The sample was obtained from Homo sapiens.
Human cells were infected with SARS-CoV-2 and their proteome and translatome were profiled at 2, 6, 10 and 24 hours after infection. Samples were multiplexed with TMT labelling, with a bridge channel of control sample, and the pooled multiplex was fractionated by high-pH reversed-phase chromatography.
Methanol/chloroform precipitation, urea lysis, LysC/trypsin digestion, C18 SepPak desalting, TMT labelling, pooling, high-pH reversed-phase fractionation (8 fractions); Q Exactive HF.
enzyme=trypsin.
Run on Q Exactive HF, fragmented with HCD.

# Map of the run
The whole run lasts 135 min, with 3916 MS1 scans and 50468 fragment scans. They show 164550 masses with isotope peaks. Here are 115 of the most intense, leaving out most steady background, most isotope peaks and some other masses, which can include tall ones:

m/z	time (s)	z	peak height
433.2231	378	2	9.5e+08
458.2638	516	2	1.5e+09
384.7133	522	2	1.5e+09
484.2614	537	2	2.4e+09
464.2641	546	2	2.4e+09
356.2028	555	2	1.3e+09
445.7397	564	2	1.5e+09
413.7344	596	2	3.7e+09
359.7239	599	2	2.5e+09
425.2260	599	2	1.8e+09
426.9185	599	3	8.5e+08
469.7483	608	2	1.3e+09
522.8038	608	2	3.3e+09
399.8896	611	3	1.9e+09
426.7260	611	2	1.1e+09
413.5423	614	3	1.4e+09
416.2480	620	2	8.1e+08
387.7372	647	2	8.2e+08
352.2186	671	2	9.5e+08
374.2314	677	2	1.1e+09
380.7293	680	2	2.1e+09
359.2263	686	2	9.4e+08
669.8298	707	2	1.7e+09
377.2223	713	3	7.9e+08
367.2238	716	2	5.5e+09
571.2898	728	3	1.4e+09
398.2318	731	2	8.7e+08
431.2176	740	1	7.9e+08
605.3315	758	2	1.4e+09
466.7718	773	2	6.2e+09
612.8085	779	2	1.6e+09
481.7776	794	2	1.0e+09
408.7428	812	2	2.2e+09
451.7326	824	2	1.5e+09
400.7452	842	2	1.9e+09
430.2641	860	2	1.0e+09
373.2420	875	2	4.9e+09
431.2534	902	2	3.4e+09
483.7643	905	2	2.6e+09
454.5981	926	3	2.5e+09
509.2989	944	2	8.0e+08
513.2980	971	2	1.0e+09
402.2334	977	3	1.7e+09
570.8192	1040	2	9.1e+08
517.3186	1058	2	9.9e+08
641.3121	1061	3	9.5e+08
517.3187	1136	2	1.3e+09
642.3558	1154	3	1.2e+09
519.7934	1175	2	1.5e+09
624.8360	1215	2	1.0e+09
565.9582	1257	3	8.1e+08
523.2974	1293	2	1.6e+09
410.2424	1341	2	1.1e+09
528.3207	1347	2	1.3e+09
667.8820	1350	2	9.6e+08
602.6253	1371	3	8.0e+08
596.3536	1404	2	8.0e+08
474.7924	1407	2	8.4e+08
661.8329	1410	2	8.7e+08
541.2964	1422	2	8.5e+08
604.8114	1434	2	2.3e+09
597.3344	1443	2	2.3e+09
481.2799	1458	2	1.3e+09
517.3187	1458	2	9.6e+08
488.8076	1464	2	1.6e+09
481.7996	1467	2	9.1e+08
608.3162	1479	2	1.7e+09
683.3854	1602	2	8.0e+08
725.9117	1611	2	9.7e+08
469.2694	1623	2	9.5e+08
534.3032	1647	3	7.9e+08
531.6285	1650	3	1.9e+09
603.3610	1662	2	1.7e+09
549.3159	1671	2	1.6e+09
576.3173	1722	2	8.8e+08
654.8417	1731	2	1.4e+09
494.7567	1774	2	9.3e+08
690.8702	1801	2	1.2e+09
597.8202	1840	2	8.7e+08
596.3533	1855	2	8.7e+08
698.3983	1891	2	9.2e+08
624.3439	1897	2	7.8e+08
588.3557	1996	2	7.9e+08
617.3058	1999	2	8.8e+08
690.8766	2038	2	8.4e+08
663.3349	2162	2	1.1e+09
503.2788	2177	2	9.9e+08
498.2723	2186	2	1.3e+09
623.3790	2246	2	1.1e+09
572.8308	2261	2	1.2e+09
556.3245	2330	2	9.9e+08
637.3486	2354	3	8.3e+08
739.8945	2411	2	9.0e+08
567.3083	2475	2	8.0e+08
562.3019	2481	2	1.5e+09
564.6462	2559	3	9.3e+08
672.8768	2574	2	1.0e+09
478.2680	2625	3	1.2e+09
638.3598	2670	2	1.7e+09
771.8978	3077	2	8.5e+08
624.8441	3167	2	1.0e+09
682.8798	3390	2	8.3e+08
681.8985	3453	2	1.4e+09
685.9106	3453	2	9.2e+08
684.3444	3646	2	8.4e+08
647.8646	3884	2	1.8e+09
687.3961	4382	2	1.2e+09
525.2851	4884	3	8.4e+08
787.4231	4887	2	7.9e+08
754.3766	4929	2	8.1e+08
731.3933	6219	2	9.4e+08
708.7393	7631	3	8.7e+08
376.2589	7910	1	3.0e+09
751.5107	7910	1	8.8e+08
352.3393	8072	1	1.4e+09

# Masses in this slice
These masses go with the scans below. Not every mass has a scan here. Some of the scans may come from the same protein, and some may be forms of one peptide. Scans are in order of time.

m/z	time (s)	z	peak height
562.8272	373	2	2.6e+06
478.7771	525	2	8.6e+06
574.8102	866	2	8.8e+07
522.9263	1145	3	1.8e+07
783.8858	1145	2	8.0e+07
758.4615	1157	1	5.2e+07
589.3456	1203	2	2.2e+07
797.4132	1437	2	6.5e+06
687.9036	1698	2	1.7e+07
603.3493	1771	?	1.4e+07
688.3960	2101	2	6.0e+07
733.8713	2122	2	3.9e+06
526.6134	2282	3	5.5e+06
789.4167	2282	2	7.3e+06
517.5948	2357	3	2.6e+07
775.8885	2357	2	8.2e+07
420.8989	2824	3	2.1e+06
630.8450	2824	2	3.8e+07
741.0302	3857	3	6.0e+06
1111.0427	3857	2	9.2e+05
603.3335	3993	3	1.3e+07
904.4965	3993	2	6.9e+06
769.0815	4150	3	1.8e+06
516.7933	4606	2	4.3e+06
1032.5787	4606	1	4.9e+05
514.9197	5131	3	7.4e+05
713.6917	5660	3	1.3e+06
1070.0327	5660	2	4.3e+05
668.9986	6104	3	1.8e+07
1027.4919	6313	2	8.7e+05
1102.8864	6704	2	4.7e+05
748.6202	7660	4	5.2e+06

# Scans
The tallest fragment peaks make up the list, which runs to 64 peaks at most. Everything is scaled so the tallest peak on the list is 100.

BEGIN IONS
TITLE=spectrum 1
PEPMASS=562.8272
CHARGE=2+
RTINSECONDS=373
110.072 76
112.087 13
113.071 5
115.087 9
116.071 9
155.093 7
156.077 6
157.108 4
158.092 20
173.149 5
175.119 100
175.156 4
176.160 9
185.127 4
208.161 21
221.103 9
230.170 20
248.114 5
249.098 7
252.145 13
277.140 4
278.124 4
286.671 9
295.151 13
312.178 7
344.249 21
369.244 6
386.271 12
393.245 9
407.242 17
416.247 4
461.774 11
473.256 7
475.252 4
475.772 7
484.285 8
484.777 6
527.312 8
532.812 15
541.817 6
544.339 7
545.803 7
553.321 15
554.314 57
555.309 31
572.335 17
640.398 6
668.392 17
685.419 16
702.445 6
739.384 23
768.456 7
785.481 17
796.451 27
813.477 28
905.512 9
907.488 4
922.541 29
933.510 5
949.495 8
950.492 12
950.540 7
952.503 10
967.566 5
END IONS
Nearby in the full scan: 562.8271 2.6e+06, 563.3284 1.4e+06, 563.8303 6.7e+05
Fragment annotation:
175.12 → y1
312.18 → y2
553.32 → y4
739.38 → y6
386.27 → b1
572.34 → b3
685.42 → b4
813.48 → b5
407.24 → b5 2+
950.54 → b6
475.77 → b6 2+
157.11 → y1-H2O
158.09 → y1-NH3
295.15 → y2-NH3
555.31 → b3-NH3
668.39 → b4-NH3
796.45 → b5-NH3
933.51 → b6-NH3
544.34 → a3
785.48 → a5
922.54 → a6
554.31 → p-NH3 2+
110.07 → immonium H
112.09 → immonium R-NH3
230.17 → tag ion
Best match: (tmt)-RGEIQHR
Certainty: 0.98
Close rivals: nothing close
Source protein: DNA replication licensing factor MCM5 (MCM5, P33992)

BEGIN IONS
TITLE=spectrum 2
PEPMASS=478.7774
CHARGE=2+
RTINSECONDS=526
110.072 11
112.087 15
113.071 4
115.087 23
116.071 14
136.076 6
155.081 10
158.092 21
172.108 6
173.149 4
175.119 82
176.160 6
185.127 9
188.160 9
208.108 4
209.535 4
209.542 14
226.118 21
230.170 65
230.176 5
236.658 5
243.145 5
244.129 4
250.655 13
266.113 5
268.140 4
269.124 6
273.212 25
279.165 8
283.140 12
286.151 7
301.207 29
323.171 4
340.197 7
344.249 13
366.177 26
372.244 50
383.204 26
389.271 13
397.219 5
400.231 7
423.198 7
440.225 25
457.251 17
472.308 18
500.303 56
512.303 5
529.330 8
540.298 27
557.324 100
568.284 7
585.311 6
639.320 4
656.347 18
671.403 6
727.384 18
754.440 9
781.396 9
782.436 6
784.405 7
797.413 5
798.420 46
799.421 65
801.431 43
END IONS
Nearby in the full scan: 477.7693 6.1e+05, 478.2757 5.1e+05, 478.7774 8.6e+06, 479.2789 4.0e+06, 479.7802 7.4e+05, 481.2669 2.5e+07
Fragment annotation:
175.12 → y1
400.23 → y3
457.25 → y4
585.31 → y5
656.35 → y6
301.21 → b1
372.24 → b2
500.30 → b3
557.32 → b4
782.44 → b6
158.09 → y1-NH3
286.15 → y2-NH3
383.20 → y3-NH3
440.23 → y4-NH3
568.28 → y5-NH3
639.32 → y6-NH3
540.30 → b4-NH3
273.21 → a1
344.25 → a2
472.31 → a3
529.33 → a4
754.44 → a6
155.08 → internal GP
226.12 → internal PQ
283.14 → internal QGP
112.09 → immonium R-NH3
230.17 → tag ion
Best match: (tmt)-AAQGPQR
Certainty: 0.99
Close rivals: nothing close
Source protein: Protein SPT2 homolog (SPTY2D1, Q68D10)

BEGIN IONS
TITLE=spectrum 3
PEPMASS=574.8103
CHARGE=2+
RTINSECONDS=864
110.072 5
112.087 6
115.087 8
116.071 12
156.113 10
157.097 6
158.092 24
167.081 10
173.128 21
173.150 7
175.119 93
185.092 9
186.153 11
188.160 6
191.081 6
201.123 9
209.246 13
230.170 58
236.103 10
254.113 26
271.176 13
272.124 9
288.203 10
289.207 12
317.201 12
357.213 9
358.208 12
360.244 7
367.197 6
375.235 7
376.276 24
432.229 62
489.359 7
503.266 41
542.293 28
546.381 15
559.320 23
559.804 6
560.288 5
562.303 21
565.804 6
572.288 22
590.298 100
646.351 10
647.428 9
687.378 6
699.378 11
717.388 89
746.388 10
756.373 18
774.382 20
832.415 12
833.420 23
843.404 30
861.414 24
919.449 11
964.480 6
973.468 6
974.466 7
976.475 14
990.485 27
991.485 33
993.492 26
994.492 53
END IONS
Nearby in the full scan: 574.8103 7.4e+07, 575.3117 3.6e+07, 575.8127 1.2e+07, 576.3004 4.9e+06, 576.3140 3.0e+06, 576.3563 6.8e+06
Fragment annotation:
175.12 → y1
288.20 → y2
375.24 → y3
559.32 → y5
646.35 → y6
717.39 → y7
832.42 → y8
317.20 → b1
432.23 → b2
503.27 → b3
590.30 → b4
774.38 → b6
861.41 → b7
158.09 → y1-NH3
271.18 → y2-NH3
358.21 → y3-NH3
542.29 → y5-NH3
699.38 → y7-H2O
572.29 → b4-H2O
756.37 → b6-H2O
843.40 → b7-H2O
289.21 → a1
562.30 → a4
746.39 → a6
833.42 → a7
565.80 → p-H2O 2+
157.10 → internal SP-CO
167.08 → internal SP-H2O
173.13 → internal SI-CO
185.09 → internal SP
201.12 → internal SI
254.11 → internal SPS-H2O
272.12 → internal SPS
112.09 → immonium R-NH3
230.17 → tag ion
Best match: (tmt)-SDASPSSIR
Certainty: 0.99
Close rivals: nothing close
Source protein: DNA replication licensing factor MCM5 (MCM5, P33992)

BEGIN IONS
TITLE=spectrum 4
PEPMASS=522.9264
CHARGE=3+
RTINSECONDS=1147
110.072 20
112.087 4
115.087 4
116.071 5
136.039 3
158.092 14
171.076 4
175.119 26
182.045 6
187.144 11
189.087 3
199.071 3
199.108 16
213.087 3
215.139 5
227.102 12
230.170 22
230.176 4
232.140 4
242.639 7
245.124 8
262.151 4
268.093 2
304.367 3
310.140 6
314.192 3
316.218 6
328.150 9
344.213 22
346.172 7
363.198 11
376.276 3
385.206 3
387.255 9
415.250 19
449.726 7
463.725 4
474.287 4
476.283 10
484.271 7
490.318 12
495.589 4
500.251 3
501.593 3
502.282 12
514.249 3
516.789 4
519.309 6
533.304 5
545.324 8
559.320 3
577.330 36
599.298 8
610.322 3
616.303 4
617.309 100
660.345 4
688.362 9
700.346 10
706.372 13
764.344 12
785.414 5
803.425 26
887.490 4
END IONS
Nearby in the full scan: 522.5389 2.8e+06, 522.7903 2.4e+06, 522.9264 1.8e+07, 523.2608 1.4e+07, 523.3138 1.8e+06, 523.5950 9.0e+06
Fragment annotation:
175.12 → y1
262.15 → y2
363.20 → y3
476.28 → y4
577.33 → y5
706.37 → y6
803.43 → y7
344.21 → b1
415.25 → b2
502.28 → b3
617.31 → b4
764.34 → b5
158.09 → y1-NH3
245.12 → y2-NH3
346.17 → y3-NH3
559.32 → y5-H2O
688.36 → y6-H2O
785.41 → y7-H2O
484.27 → b3-H2O
599.30 → b4-H2O
700.35 → b5-CH4SO
316.22 → a1
387.26 → a2
474.29 → a3
501.59 → p-CH4SO 3+
171.08 → internal TS-H2O
187.14 → internal TI-CO
189.09 → internal TS
199.11 → internal PE-CO
215.14 → internal TI
227.10 → internal PE
310.14 → internal PET-H2O
328.15 → internal PET
112.09 → immonium R-NH3
230.17 → tag ion
Best match: (tmt)-NASDM(ox)PETITSR
Certainty: 0.99
Close rivals: nothing close
Source protein: Signal peptide peptidase (HM13, Q8TCT9)

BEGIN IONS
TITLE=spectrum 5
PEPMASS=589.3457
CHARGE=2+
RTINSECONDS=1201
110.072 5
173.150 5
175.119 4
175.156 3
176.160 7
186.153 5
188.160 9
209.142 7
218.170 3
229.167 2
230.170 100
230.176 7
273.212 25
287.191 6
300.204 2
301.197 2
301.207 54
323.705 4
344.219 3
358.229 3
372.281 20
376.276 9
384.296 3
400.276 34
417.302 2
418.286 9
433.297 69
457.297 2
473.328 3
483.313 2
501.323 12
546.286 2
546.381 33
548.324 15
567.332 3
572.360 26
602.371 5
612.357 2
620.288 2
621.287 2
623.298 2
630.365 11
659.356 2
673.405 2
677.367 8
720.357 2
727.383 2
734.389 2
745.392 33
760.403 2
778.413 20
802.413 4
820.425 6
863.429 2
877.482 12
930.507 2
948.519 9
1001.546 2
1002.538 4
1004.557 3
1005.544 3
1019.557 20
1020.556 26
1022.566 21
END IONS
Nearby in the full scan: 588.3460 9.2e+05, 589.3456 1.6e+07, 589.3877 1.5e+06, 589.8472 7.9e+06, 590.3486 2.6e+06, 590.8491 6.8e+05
Fragment annotation:
376.28 → y1
433.30 → y2
548.32 → y3
677.37 → y4
778.41 → y5
877.48 → y6
301.21 → b1
400.28 → b2
501.32 → b3
630.37 → b4
745.39 → b5
802.41 → b6
659.36 → y4-H2O
760.40 → y5-H2O
483.31 → b3-H2O
612.36 → b4-H2O
727.38 → b5-H2O
273.21 → a1
372.28 → a2
473.33 → a3
602.37 → a4
230.17 → tag ion
Best match: (tmt)-AVTEDGK(tmt)
Certainty: 0.99
Close rivals: nothing close
Source protein: Pre-mRNA-splicing factor ATP-dependent RNA helicase PRP16 (DHX38, Q92620)

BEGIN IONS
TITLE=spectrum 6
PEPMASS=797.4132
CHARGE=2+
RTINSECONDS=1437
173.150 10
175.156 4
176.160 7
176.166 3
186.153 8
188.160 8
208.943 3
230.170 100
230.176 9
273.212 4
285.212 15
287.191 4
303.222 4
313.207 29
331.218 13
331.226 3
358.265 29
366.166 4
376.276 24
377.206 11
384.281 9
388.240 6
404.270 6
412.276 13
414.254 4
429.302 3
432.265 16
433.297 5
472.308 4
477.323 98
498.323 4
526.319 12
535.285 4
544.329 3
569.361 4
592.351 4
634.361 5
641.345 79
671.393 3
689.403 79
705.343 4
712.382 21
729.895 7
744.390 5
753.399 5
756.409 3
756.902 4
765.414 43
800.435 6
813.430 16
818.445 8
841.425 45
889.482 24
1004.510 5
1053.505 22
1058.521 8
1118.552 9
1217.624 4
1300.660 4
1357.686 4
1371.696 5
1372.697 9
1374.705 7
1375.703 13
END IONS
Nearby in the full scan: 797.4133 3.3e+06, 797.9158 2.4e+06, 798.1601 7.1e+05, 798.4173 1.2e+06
Fragment annotation:
376.28 → y1
477.32 → y2
592.35 → y3
689.40 → y4
818.45 → y5
889.48 → y6
1004.51 → y7
1118.55 → y8
1217.62 → y9
377.21 → b1
705.34 → b4
358.27 → y1-H2O
671.39 → y4-H2O
800.44 → y5-H2O
412.28 → b2-CH4SO
526.32 → b3-CH4SO
641.35 → b4-CH4SO
712.38 → b5-CH4SO
841.43 → b6-CH4SO
1053.51 → b8-CH4SO
765.41 → p-CH4SO 2+
230.17 → tag ion
Best match: (tmt)-M(ox)VNDAEPDTK(tmt)
Certainty: 0.99
Close rivals: nothing close
Source protein: ATP-dependent RNA helicase DDX18 (DDX18, Q9NVP1)

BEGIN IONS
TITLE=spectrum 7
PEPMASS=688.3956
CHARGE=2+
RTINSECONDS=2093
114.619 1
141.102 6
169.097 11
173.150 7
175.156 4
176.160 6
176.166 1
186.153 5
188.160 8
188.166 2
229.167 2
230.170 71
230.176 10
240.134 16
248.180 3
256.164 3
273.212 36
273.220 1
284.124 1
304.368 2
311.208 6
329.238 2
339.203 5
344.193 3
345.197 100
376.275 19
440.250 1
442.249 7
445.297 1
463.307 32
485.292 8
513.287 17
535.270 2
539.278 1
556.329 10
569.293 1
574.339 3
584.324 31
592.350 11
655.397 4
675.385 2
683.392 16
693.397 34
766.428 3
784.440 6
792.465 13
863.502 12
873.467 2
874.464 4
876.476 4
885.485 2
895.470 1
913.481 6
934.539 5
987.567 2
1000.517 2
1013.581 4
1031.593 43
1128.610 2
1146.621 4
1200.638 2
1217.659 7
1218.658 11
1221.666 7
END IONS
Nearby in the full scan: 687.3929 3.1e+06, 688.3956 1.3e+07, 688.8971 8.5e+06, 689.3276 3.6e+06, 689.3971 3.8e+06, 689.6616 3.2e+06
Fragment annotation:
376.28 → y1
463.31 → y2
592.35 → y3
693.40 → y4
792.47 → y5
863.50 → y6
934.54 → y7
1031.59 → y8
345.20 → b1
442.25 → b2
513.29 → b3
584.32 → b4
683.39 → b5
784.44 → b6
913.48 → b7
1000.52 → b8
445.30 → y2-H2O
574.34 → y3-H2O
675.39 → y4-H2O
1013.58 → y8-H2O
766.43 → b6-H2O
895.47 → b7-H2O
485.29 → a3
556.33 → a4
655.40 → a5
885.49 → a7
141.10 → internal PA-CO
169.10 → internal PA
240.13 → internal PAA
339.20 → internal PAAV
440.25 → internal PAAVT
569.29 → internal PAAVTE
230.17 → tag ion
Best match: (tmt)-DPAAVTESK(tmt)
Certainty: 0.99
Close rivals: nothing close
Source protein: Signal peptide peptidase (HM13, Q8TCT9)

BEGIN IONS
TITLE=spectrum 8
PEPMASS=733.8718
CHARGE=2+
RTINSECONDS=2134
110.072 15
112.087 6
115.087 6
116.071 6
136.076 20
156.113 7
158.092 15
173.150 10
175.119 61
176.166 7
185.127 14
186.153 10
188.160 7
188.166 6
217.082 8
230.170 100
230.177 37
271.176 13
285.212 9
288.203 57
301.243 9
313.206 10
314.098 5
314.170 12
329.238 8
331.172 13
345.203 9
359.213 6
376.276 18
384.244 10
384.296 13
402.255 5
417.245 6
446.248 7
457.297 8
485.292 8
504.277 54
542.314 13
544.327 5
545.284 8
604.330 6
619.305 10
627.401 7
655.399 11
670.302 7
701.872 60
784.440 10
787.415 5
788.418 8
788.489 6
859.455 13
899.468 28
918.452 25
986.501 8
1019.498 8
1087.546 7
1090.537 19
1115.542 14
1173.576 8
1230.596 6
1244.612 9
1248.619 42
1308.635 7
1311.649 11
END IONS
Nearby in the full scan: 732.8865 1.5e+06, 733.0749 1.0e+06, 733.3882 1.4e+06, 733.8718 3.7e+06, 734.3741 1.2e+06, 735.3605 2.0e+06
Fragment annotation:
175.12 → y1
288.20 → y2
417.25 → y3
504.28 → y4
619.31 → y5
918.45 → y8
1019.50 → y9
1090.54 → y10
158.09 → y1-NH3
271.18 → y2-NH3
384.24 → b2-CH4SO
485.29 → b3-CH4SO
542.31 → b4-CH4SO
655.40 → b5-CH4SO
784.44 → b6-CH4SO
899.47 → b7-CH4SO
986.50 → b8-CH4SO
1115.54 → b9-CH4SO
701.87 → p-CH4SO 2+
112.09 → immonium R-NH3
230.17 → tag ion
Best match: (tmt)-M(ox)ATGIEDSELR
Certainty: 0.99
Close rivals: nothing close
Source protein: Cullin-4A (CUL4A, Q13619)

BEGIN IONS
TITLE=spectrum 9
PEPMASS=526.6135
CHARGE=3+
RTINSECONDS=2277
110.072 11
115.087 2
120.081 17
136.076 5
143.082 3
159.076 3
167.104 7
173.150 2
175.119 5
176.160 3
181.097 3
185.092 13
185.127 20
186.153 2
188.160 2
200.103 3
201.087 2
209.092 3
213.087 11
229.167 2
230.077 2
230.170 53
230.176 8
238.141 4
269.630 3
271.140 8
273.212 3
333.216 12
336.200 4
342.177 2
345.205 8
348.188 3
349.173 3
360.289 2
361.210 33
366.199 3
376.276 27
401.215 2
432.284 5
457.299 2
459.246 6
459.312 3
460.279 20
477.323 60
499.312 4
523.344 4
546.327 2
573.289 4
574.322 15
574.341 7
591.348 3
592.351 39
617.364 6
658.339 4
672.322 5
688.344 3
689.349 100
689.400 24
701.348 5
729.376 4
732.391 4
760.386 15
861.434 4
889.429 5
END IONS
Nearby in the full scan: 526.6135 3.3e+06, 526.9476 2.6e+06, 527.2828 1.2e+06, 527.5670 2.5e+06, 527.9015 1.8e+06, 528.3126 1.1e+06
Relative to scan 6, the neutral mass is about 15.99 Da lighter. Shared peaks include that scan's y1, y2, y3 and y4. Shifted by that mass: scan 6's b1 to 361.21, b4 to 689.35.
Fragment annotation:
376.28 → y1
477.32 → y2
592.35 → y3
689.40 → y4
345.21 → y4 2+
361.21 → b1
460.28 → b2
574.32 → b3
689.35 → b4
760.39 → b5
889.43 → b6
459.31 → y2-H2O
574.34 → y3-H2O
336.20 → y4-H2O 2+
401.22 → y5-NH3 2+
672.32 → b4-NH3
333.22 → a1
432.28 → a2
546.33 → a3
732.39 → a5
861.43 → a6
185.09 → internal PD-CO
201.09 → internal AE
213.09 → internal PD
230.08 → internal ND
230.17 → tag ion
Best match: (tmt)-MVNDAEPDTK(tmt)
Certainty: 0.99
Close rivals: nothing close
Source protein: ATP-dependent RNA helicase DDX18 (DDX18, Q9NVP1)

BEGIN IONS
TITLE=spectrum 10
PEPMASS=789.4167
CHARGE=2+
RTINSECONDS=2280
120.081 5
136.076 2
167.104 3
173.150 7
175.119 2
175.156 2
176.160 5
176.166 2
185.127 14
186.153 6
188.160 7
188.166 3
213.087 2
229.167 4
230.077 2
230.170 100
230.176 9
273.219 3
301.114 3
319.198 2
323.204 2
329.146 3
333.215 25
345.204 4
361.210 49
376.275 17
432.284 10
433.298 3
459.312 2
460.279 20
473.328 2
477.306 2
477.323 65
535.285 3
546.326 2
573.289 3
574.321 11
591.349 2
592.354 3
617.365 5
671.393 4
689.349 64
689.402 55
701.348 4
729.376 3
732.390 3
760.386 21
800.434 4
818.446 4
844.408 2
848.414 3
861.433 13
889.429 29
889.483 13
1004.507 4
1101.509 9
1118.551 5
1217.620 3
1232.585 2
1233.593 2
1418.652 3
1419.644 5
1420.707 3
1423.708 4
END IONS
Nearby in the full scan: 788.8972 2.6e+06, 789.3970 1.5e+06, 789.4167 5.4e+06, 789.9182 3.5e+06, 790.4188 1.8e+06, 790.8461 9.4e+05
The same neutral mass as scan 9, in a different charge state and at about the same time. Recurring here: that scan's b3, b4, b5, b6, y1, y2, y3 and y4.
Fragment annotation:
376.28 → y1
477.32 → y2
592.35 → y3
689.40 → y4
818.45 → y5
889.48 → y6
1004.51 → y7
1118.55 → y8
1217.62 → y9
361.21 → b1
460.28 → b2
574.32 → b3
689.35 → b4
760.39 → b5
889.43 → b6
1101.51 → b8
459.31 → y2-H2O
671.39 → y4-H2O
800.43 → y5-H2O
333.22 → a1
432.28 → a2
546.33 → a3
732.39 → a5
861.43 → a6
213.09 → internal PD
230.08 → internal ND
301.11 → internal NDA
329.15 → internal VND
230.17 → tag ion
Best match: (tmt)-MVNDAEPDTK(tmt)
Certainty: 0.99
Close rivals: nothing close
Source protein: ATP-dependent RNA helicase DDX18 (DDX18, Q9NVP1)

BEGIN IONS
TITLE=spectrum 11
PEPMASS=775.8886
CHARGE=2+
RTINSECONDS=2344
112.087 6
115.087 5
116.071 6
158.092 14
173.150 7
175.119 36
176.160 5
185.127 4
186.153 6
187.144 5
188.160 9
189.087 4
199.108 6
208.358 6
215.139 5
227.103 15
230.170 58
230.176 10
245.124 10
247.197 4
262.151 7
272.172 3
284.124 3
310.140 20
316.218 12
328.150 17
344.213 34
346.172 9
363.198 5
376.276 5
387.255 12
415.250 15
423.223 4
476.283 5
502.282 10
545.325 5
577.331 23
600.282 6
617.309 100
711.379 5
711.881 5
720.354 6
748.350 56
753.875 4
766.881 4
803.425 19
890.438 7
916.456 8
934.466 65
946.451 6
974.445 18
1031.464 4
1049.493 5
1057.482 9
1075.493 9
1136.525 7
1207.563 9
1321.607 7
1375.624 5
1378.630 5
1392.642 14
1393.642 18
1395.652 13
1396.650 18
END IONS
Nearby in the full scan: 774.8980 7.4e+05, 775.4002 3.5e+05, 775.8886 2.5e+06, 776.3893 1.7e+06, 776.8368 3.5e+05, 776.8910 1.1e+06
Against scan 4, the neutral mass is about 15.99 Da lighter. Recurring here: that scan's b3, b4, y1, y2, y3, y4, y5 and y7. Moved by the same mass: that scan's b5 to 748.35.
Fragment annotation:
175.12 → y1
262.15 → y2
363.20 → y3
476.28 → y4
577.33 → y5
803.43 → y7
934.47 → y8
1049.49 → y9
1136.53 → y10
1207.56 → y11
344.21 → b1
415.25 → b2
502.28 → b3
617.31 → b4
748.35 → b5
974.45 → b7
1075.49 → b8
158.09 → y1-NH3
245.12 → y2-NH3
346.17 → y3-NH3
916.46 → y8-H2O
600.28 → b4-NH3
1057.48 → b8-H2O
316.22 → a1
387.26 → a2
720.35 → a5
946.45 → a7
766.88 → p-H2O 2+
187.14 → internal TI-CO
189.09 → internal TS
199.11 → internal PE-CO
215.14 → internal TI
227.10 → internal PE
310.14 → internal PET-H2O
328.15 → internal PET
112.09 → immonium R-NH3
230.17 → tag ion
Best match: (tmt)-NASDMPETITSR
Certainty: 0.99
Close rivals: nothing close
Source protein: Signal peptide peptidase (HM13, Q8TCT9)

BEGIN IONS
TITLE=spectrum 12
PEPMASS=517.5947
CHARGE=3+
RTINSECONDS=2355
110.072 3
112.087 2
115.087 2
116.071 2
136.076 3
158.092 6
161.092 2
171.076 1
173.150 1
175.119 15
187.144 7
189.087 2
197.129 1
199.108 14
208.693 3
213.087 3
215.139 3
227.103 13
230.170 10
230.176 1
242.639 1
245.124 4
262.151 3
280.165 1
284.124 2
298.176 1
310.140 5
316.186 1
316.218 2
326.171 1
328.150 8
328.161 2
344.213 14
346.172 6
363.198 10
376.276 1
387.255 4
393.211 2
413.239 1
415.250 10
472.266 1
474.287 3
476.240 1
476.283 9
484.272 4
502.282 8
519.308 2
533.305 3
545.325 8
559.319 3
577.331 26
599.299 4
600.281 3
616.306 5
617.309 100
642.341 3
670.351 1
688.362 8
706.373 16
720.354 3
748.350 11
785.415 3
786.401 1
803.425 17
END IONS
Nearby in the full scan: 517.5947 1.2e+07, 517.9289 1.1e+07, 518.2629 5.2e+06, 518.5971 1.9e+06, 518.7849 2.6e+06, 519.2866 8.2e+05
The same neutral mass as scan 11, at another charge and at about the same time. Shared peaks include scan 11's b4, b5, y1, y2, y3, y4, y5 and y7.
Fragment annotation:
175.12 → y1
262.15 → y2
363.20 → y3
476.28 → y4
577.33 → y5
706.37 → y6
803.43 → y7
344.21 → b1
415.25 → b2
502.28 → b3
617.31 → b4
748.35 → b5
158.09 → y1-NH3
245.12 → y2-NH3
346.17 → y3-NH3
559.32 → y5-H2O
280.17 → y5-H2O 2+
688.36 → y6-H2O
785.42 → y7-H2O
786.40 → y7-NH3
393.21 → y7-H2O 2+
484.27 → b3-H2O
599.30 → b4-H2O
600.28 → b4-NH3
316.22 → a1
387.26 → a2
474.29 → a3
720.35 → a5
161.09 → internal TS-CO
171.08 → internal TS-H2O
187.14 → internal TI-CO
189.09 → internal TS
197.13 → internal TI-H2O
199.11 → internal PE-CO
215.14 → internal TI
227.10 → internal PE
298.18 → internal TIT-H2O
310.14 → internal PET-H2O
316.19 → internal TIT
328.15 → internal PET
112.09 → immonium R-NH3
230.17 → tag ion
Best match: (tmt)-NASDMPETITSR
Certainty: 0.99
Close rivals: nothing close
Source protein: Signal peptide peptidase (HM13, Q8TCT9)

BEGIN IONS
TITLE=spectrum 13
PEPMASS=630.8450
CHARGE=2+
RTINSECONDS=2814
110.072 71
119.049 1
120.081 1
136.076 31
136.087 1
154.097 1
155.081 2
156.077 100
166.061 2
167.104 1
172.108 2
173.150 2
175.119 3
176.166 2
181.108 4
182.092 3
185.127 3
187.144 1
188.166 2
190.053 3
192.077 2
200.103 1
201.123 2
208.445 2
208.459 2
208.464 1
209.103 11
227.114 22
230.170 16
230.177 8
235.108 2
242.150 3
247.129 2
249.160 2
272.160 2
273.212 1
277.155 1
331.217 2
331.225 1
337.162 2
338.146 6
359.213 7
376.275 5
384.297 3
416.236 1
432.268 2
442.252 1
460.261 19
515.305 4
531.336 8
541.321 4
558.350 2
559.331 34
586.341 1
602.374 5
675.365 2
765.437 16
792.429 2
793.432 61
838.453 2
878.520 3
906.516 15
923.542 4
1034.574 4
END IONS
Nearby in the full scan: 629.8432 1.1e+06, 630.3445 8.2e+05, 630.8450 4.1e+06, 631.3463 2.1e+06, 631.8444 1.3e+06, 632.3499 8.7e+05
Fragment annotation:
156.08 → y1
227.11 → y2
359.21 → b1
460.26 → b2
559.33 → b3
793.43 → b5
906.52 → b6
1034.57 → b7
209.10 → y2-H2O
337.16 → y3-H2O
338.15 → y3-NH3
442.25 → b2-H2O
541.32 → b3-H2O
331.22 → a1
432.27 → a2
531.34 → a3
765.44 → a5
878.52 → a6
172.11 → internal QA-CO
200.10 → internal QA
201.12 → internal TV
235.11 → internal AY
242.15 → internal LQ
249.16 → internal YL-CO
272.16 → internal TVA
277.16 → internal YL
110.07 → immonium H
136.08 → immonium Y
230.17 → tag ion
Best match: (tmt)-ETVAYLQAH
Certainty: 0.99
Close rivals: nothing close
Source protein: Rho GTPase-activating protein 1 (ARHGAP1, Q07960)

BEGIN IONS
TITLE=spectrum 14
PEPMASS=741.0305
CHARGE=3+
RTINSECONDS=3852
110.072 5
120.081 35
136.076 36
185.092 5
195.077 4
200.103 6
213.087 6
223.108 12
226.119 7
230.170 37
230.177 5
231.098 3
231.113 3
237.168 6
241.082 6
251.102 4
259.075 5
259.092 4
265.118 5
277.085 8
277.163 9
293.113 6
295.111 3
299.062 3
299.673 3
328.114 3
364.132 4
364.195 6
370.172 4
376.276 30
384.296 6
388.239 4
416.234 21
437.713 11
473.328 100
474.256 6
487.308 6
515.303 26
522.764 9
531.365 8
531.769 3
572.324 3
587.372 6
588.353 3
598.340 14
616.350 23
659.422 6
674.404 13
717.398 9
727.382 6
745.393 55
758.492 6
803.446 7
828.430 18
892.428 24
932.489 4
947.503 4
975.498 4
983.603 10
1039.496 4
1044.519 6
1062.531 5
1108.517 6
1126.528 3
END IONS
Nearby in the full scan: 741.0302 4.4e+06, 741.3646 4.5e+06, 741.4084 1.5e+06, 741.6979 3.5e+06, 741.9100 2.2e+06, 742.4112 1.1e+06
Fragment annotation:
376.28 → y1
473.33 → y2
237.17 → y2 2+
587.37 → y3
674.40 → y4
803.45 → y5
932.49 → y6
416.23 → b2
515.30 → b3
616.35 → b4
745.39 → b5
892.43 → b6
1039.50 → b7
1126.53 → b8
598.34 → b4-H2O
727.38 → b5-H2O
828.43 → b6-CH4SO
975.50 → b7-CH4SO
1062.53 → b8-CH4SO
1108.52 → b8-H2O
388.24 → a2
487.31 → a3
588.35 → a4
717.40 → a5
213.09 → internal TE-H2O
223.11 → internal SY-CO
231.10 → internal TE
241.08 → internal EE-H2O
251.10 → internal SY
259.08 → internal EM(ox)-H2O
259.09 → internal EE
265.12 → internal YE-CO
277.09 → internal EM(ox)
293.11 → internal YE
295.11 → internal M(ox)F
120.08 → immonium F
136.08 → immonium Y
230.17 → tag ion
Best match: (tmt)-GEVTEM(ox)FSYEESNPK(tmt)
Certainty: 0.99
Close rivals: nothing close
Source protein: Signal peptide peptidase (HM13, Q8TCT9)

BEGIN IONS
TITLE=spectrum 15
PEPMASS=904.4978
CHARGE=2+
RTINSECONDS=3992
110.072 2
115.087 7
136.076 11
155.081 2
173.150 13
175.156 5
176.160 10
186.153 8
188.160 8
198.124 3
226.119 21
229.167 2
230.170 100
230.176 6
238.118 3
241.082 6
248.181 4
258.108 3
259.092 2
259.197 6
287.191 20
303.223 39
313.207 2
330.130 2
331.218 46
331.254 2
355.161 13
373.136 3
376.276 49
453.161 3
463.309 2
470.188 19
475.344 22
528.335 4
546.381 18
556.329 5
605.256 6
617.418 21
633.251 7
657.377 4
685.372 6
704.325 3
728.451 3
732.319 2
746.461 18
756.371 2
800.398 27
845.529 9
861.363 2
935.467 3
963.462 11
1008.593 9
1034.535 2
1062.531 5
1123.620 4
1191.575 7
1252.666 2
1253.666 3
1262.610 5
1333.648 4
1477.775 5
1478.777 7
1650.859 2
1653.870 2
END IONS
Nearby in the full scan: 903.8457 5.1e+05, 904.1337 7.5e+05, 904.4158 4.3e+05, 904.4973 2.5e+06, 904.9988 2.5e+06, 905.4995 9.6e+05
Fragment annotation:
376.28 → y1
475.34 → y2
546.38 → y3
617.42 → y4
746.46 → y5
845.53 → y6
1008.59 → y7
1123.62 → y8
1252.67 → y9
1477.78 → y11
331.22 → b1
556.33 → b3
685.37 → b4
800.40 → b5
963.46 → b6
1062.53 → b7
1191.58 → b8
1262.61 → b9
1333.65 → b10
728.45 → y5-H2O
303.22 → a1
528.34 → a3
657.38 → a4
935.47 → a6
1034.54 → a7
198.12 → internal PQ-CO
226.12 → internal PQ
258.11 → internal QE
355.16 → internal PQE
373.14 → internal QED
470.19 → internal PQED
633.25 → internal PQEDY
732.32 → internal PQEDYV
136.08 → immonium Y
230.17 → tag ion
1253.67 → y9 iso1
1478.78 → y11 iso1
Best match: (tmt)-TPQEDYVEAAVK(tmt)
Certainty: 0.99
Close rivals: nothing close
Source protein: Pre-mRNA-splicing factor ATP-dependent RNA helicase PRP16 (DHX38, Q92620)

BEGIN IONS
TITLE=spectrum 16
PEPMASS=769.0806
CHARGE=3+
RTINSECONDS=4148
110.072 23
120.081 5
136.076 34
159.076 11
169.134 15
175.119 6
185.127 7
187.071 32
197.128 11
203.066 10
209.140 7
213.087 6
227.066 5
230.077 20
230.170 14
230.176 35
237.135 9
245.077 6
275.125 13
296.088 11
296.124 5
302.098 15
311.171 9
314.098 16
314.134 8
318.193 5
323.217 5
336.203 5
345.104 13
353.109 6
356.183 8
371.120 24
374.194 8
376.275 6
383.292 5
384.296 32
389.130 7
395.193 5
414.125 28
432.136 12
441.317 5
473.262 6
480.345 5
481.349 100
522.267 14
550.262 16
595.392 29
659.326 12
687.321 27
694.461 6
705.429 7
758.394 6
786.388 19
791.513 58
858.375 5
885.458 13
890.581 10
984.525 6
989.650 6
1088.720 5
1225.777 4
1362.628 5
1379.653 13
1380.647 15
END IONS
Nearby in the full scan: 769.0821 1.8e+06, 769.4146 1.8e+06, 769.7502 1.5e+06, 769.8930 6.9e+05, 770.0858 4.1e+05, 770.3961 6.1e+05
Fragment annotation: no assignments
Best match: not identified

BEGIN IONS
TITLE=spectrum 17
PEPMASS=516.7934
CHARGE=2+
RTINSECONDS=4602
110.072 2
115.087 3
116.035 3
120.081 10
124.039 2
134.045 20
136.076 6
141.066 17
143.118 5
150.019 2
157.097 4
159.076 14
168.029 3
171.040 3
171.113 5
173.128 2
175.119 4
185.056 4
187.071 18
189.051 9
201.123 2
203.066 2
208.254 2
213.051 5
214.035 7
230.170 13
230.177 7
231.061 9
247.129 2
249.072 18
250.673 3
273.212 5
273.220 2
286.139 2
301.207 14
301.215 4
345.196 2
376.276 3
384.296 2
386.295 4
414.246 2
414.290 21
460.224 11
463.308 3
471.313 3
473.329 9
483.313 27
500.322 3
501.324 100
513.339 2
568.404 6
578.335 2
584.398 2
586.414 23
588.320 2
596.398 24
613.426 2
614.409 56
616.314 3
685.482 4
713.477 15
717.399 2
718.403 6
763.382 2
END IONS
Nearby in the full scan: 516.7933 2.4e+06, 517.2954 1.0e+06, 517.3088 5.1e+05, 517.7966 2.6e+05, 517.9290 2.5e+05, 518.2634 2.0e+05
Fragment annotation:
134.05 → y1
249.07 → y2
301.21 → b1
414.29 → b2
501.32 → b3
614.41 → b4
713.48 → b5
116.04 → y1-H2O
231.06 → y2-H2O
483.31 → b3-H2O
596.40 → b4-H2O
273.21 → a1
386.30 → a2
473.33 → a3
586.41 → a4
685.48 → a5
143.12 → internal VA-CO
159.08 → internal AD-CO
171.11 → internal VA
173.13 → internal LS-CO
187.07 → internal AD
201.12 → internal LS
286.14 → internal VAD
230.17 → tag ion
Best match: (tmt)-ALSIVADD
Certainty: 0.99
Close rivals: nothing close
Source protein: Bridging integrator 3 (BIN3, Q9NQY0)

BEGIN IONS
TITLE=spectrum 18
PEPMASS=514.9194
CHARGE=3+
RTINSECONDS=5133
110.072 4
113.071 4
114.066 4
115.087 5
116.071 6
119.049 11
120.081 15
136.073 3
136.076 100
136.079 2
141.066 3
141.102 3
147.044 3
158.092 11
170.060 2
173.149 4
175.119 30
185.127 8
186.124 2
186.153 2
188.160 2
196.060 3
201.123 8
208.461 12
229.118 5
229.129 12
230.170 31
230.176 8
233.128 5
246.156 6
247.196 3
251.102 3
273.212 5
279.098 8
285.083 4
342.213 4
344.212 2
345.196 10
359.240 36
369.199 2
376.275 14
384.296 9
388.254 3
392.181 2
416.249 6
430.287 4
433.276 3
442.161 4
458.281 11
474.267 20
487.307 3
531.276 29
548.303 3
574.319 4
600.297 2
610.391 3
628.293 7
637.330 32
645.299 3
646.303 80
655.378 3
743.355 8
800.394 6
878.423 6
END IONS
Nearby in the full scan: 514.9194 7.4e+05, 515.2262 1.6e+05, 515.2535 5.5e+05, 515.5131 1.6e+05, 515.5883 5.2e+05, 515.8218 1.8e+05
Fragment annotation:
175.12 → y1
246.16 → y2
359.24 → y3
474.27 → y4
637.33 → y5
800.39 → y6
416.25 → b1
531.28 → b2
646.30 → b3
743.36 → b4
158.09 → y1-NH3
229.13 → y2-NH3
342.21 → y3-NH3
628.29 → b3-H2O
388.25 → a1
185.13 → internal IA
201.12 → internal DI-CO
229.12 → internal DI
251.10 → internal YD-CO
279.10 → internal YD
392.18 → internal YDI
442.16 → internal YYD
136.08 → immonium Y
230.17 → tag ion
Best match: (tmt)-WDDPYYDIAR
Certainty: 0.99
Close rivals: nothing close
Source protein: Rho GTPase-activating protein 1 (ARHGAP1, Q07960)

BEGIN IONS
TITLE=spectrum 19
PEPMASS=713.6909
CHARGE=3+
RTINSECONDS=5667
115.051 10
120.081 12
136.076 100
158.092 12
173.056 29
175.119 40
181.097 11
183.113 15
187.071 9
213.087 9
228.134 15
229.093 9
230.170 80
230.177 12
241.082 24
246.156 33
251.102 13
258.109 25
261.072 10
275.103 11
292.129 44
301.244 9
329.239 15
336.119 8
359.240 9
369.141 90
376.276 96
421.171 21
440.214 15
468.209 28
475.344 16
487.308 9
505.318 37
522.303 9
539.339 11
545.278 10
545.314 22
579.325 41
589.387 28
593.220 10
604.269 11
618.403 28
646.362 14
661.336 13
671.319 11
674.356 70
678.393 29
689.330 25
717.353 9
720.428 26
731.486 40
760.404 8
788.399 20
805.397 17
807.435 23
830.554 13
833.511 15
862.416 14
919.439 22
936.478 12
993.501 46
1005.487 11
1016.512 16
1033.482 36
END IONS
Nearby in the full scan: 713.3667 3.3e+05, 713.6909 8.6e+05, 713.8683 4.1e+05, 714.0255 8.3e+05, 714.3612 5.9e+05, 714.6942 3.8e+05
Fragment annotation:
175.12 → y1
359.24 → y3
522.30 → y4
579.33 → y5
678.39 → y6
807.44 → y7
936.48 → y8
993.50 → y9
329.24 → b1
545.31 → b3
674.36 → b4
805.40 → b5
862.42 → b6
919.44 → b7
1033.48 → b8
158.09 → y1-NH3
545.28 → y10-NH3 2+
301.24 → a1
646.36 → a4
1005.49 → a8
229.09 → internal GGN
292.13 → internal GYA
136.08 → immonium Y
230.17 → tag ion
Best match: (tmt)-VSEEMGGNLGEEVGYAIR
Certainty: 0.99
Close rivals: nothing close
Source protein: Pre-mRNA-splicing factor ATP-dependent RNA helicase PRP16 (DHX38, Q92620)

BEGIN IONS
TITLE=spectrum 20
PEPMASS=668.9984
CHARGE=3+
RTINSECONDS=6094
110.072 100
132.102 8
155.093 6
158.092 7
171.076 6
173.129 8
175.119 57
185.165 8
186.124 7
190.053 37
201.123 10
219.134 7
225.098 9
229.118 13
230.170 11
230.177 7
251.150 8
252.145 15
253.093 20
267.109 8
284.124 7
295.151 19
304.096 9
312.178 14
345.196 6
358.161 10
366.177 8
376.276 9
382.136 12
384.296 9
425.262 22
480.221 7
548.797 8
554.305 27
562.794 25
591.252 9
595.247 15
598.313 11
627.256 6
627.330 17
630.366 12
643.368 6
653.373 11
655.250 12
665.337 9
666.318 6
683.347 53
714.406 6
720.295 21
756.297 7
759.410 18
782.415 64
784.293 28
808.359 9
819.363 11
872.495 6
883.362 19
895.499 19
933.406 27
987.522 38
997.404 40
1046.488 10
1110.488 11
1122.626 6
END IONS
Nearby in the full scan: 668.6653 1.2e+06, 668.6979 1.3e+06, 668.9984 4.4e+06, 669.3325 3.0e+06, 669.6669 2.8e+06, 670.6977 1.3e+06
Fragment annotation:
175.12 → y1
312.18 → y2
425.26 → y3
554.31 → y4
683.35 → y5
782.42 → y6
895.50 → y7
1122.63 → y9
190.05 → b1
304.10 → b2
655.25 → b5
784.29 → b6
883.36 → b7
997.40 → b8
1110.49 → b9
158.09 → y1-NH3
295.15 → y2-NH3
665.34 → y5-H2O
666.32 → y5-NH3
591.25 → b5-CH4SO
720.30 → b6-CH4SO
819.36 → b7-CH4SO
933.41 → b8-CH4SO
1046.49 → b9-CH4SO
627.26 → a5
756.30 → a6
201.12 → internal EV-CO
225.10 → internal DH-CO
229.12 → internal EV
251.15 → internal IH
253.09 → internal DH
267.11 → internal HE
358.16 → internal VEE
366.18 → internal HEV
382.14 → internal DHE
480.22 → internal HEVN
110.07 → immonium H
Best match: (ac)-M(ox)NVDHEVNLLVEEIHR
Certainty: 0.99
Close rivals: nothing close
Source protein: Costars family protein ABRACL (ABRACL, Q9P1F3)

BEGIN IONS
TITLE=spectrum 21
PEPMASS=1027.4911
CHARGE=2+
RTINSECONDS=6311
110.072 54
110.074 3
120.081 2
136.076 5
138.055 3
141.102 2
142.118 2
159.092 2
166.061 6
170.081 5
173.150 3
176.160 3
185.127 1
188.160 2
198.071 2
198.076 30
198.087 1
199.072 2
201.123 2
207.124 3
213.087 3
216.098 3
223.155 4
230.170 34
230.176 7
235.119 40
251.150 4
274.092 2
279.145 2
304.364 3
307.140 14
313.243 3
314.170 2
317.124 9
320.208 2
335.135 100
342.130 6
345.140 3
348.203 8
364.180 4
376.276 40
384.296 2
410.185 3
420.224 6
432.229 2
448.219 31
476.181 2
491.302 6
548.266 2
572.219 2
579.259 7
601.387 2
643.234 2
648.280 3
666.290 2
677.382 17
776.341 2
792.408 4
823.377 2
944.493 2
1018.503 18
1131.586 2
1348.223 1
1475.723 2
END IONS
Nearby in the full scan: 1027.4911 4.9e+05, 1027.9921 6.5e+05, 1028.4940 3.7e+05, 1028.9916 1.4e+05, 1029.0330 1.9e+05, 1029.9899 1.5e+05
Fragment annotation: no assignments
Best match: none found

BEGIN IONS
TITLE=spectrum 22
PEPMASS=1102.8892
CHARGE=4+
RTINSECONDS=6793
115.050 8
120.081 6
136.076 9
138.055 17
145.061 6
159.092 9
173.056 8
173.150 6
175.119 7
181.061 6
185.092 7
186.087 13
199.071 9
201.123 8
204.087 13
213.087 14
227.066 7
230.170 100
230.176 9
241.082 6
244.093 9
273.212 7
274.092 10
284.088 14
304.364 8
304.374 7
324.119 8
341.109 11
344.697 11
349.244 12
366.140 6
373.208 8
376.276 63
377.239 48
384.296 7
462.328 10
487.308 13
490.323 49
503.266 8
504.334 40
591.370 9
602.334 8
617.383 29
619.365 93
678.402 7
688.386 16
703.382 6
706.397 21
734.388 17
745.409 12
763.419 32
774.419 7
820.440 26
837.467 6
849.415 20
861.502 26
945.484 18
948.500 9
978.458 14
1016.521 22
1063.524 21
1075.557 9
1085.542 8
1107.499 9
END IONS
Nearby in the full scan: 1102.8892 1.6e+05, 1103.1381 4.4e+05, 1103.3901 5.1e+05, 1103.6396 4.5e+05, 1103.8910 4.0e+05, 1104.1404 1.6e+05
Fragment annotation: no assignments
Best match: no reliable match

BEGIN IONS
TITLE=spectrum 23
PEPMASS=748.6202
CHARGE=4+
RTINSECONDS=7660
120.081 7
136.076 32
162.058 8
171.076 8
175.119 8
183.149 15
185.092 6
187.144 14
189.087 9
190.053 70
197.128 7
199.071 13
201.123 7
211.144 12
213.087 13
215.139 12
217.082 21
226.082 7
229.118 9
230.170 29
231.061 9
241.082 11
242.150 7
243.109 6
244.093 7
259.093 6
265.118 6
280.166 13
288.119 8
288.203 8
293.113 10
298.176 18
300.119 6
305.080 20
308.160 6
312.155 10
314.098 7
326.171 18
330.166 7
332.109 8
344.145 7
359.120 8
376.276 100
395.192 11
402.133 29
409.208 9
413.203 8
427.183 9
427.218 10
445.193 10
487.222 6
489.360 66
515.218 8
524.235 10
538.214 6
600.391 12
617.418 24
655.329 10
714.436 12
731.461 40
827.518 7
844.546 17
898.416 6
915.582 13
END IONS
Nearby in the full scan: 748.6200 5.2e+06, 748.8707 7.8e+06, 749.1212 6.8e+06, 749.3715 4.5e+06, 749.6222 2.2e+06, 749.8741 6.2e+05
Fragment annotation:
376.28 → y1
489.36 → y2
617.42 → y3
731.46 → y4
844.55 → y5
915.58 → y6
190.05 → b1
305.08 → b2
402.13 → b3
515.22 → b4
600.39 → y3-NH3
714.44 → y4-NH3
827.52 → y5-NH3
241.08 → b2-CH4SO
162.06 → a1
487.22 → a4
171.08 → internal TS-H2O
183.15 → internal PL-CO
185.09 → internal DP-CO
187.14 → internal LT-CO
189.09 → internal TS
197.13 → internal LT-H2O
199.07 → internal SE-H2O
201.12 → internal LS
211.14 → internal PL
213.09 → internal DP
215.14 → internal LT
217.08 → internal SE
229.12 → internal DL
231.06 → internal DD
242.15 → internal LQ
243.11 → internal NQ
244.09 → internal QD
280.17 → internal PLS-H2O
288.12 → internal SEA
298.18 → internal PLS
312.16 → internal LSE-H2O
314.10 → internal DDT-H2O
326.17 → internal DPL
330.17 → internal LSE
332.11 → internal DDT
344.15 → internal DDL
359.12 → internal QDD
413.20 → internal DPLS
427.22 → internal PLSE
445.19 → internal DDLT
230.17 → tag ion
Best match: (ac)-M(ox)DPLSELQDDLTLDDTSEALNQLK(tmt)
Certainty: 0.90
Close rivals: nothing close
Source protein: Rho GTPase-activating protein 1 (ARHGAP1, Q07960)

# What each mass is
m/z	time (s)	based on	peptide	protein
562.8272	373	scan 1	(tmt)-RGEIQHR	MCM5
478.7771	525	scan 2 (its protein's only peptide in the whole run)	(tmt)-AAQGPQR	SPTY2D1 (rests on one peptide)
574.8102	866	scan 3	(tmt)-SDASPSSIR	MCM5
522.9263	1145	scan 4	(tmt)-NASDM(ox)PETITSR	HM13
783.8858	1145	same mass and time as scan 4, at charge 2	(tmt)-NASDM(ox)PETITSR	HM13
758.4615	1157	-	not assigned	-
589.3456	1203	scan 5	(tmt)-AVTEDGK(tmt)	DHX38
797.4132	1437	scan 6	(tmt)-M(ox)VNDAEPDTK(tmt)	DDX18
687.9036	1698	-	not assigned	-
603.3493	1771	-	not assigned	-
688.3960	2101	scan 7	(tmt)-DPAAVTESK(tmt)	HM13
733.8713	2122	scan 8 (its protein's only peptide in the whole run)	(tmt)-M(ox)ATGIEDSELR	CUL4A (rests on one peptide)
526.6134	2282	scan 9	(tmt)-MVNDAEPDTK(tmt)	DDX18
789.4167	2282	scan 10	(tmt)-MVNDAEPDTK(tmt)	DDX18
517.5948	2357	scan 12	(tmt)-NASDMPETITSR	HM13
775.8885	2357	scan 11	(tmt)-NASDMPETITSR	HM13
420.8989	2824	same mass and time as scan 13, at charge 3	(tmt)-ETVAYLQAH	ARHGAP1
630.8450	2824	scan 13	(tmt)-ETVAYLQAH	ARHGAP1
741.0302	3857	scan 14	(tmt)-GEVTEM(ox)FSYEESNPK(tmt)	HM13
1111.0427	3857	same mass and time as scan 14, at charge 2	(tmt)-GEVTEM(ox)FSYEESNPK(tmt)	HM13
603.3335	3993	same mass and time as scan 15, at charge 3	(tmt)-TPQEDYVEAAVK(tmt)	DHX38
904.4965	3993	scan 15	(tmt)-TPQEDYVEAAVK(tmt)	DHX38
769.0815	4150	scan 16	not assigned	-
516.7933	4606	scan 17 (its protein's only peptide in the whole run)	(tmt)-ALSIVADD	BIN3 (rests on one peptide)
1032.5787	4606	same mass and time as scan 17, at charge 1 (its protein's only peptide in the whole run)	(tmt)-ALSIVADD	BIN3 (rests on one peptide)
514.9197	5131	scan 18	(tmt)-WDDPYYDIAR	ARHGAP1
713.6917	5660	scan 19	(tmt)-VSEEMGGNLGEEVGYAIR	DHX38
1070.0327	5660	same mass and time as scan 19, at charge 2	(tmt)-VSEEMGGNLGEEVGYAIR	DHX38
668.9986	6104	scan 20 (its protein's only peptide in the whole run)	(ac)-M(ox)NVDHEVNLLVEEIHR	ABRACL (rests on one peptide)
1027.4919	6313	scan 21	not assigned	-
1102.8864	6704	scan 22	not assigned	-
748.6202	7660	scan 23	(ac)-M(ox)DPLSELQDDLTLDDTSEALNQLK(tmt)	ARHGAP1

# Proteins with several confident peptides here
- Scans 1 and 3: 2 peptides of DNA replication licensing factor MCM5 (MCM5, P33992). These scans cover residues 130-138 and 718-724 of its 734 residues.
- Scans 4, 7, 11, 12 and 14: 3 peptides of Signal peptide peptidase (HM13, Q8TCT9). These scans cover residues 62-73 and 338-361 of its 377 residues.
- Scans 5, 15 and 19: 3 peptides of Pre-mRNA-splicing factor ATP-dependent RNA helicase PRP16 (DHX38, Q92620). These scans cover residues 490-496, 597-614 and 718-729 of its 1227 residues.
- Scans 13, 18 and 23: 3 peptides of Rho GTPase-activating protein 1 (ARHGAP1, Q07960). These scans cover residues 1-24, 60-69 and 265-273 of its 439 residues.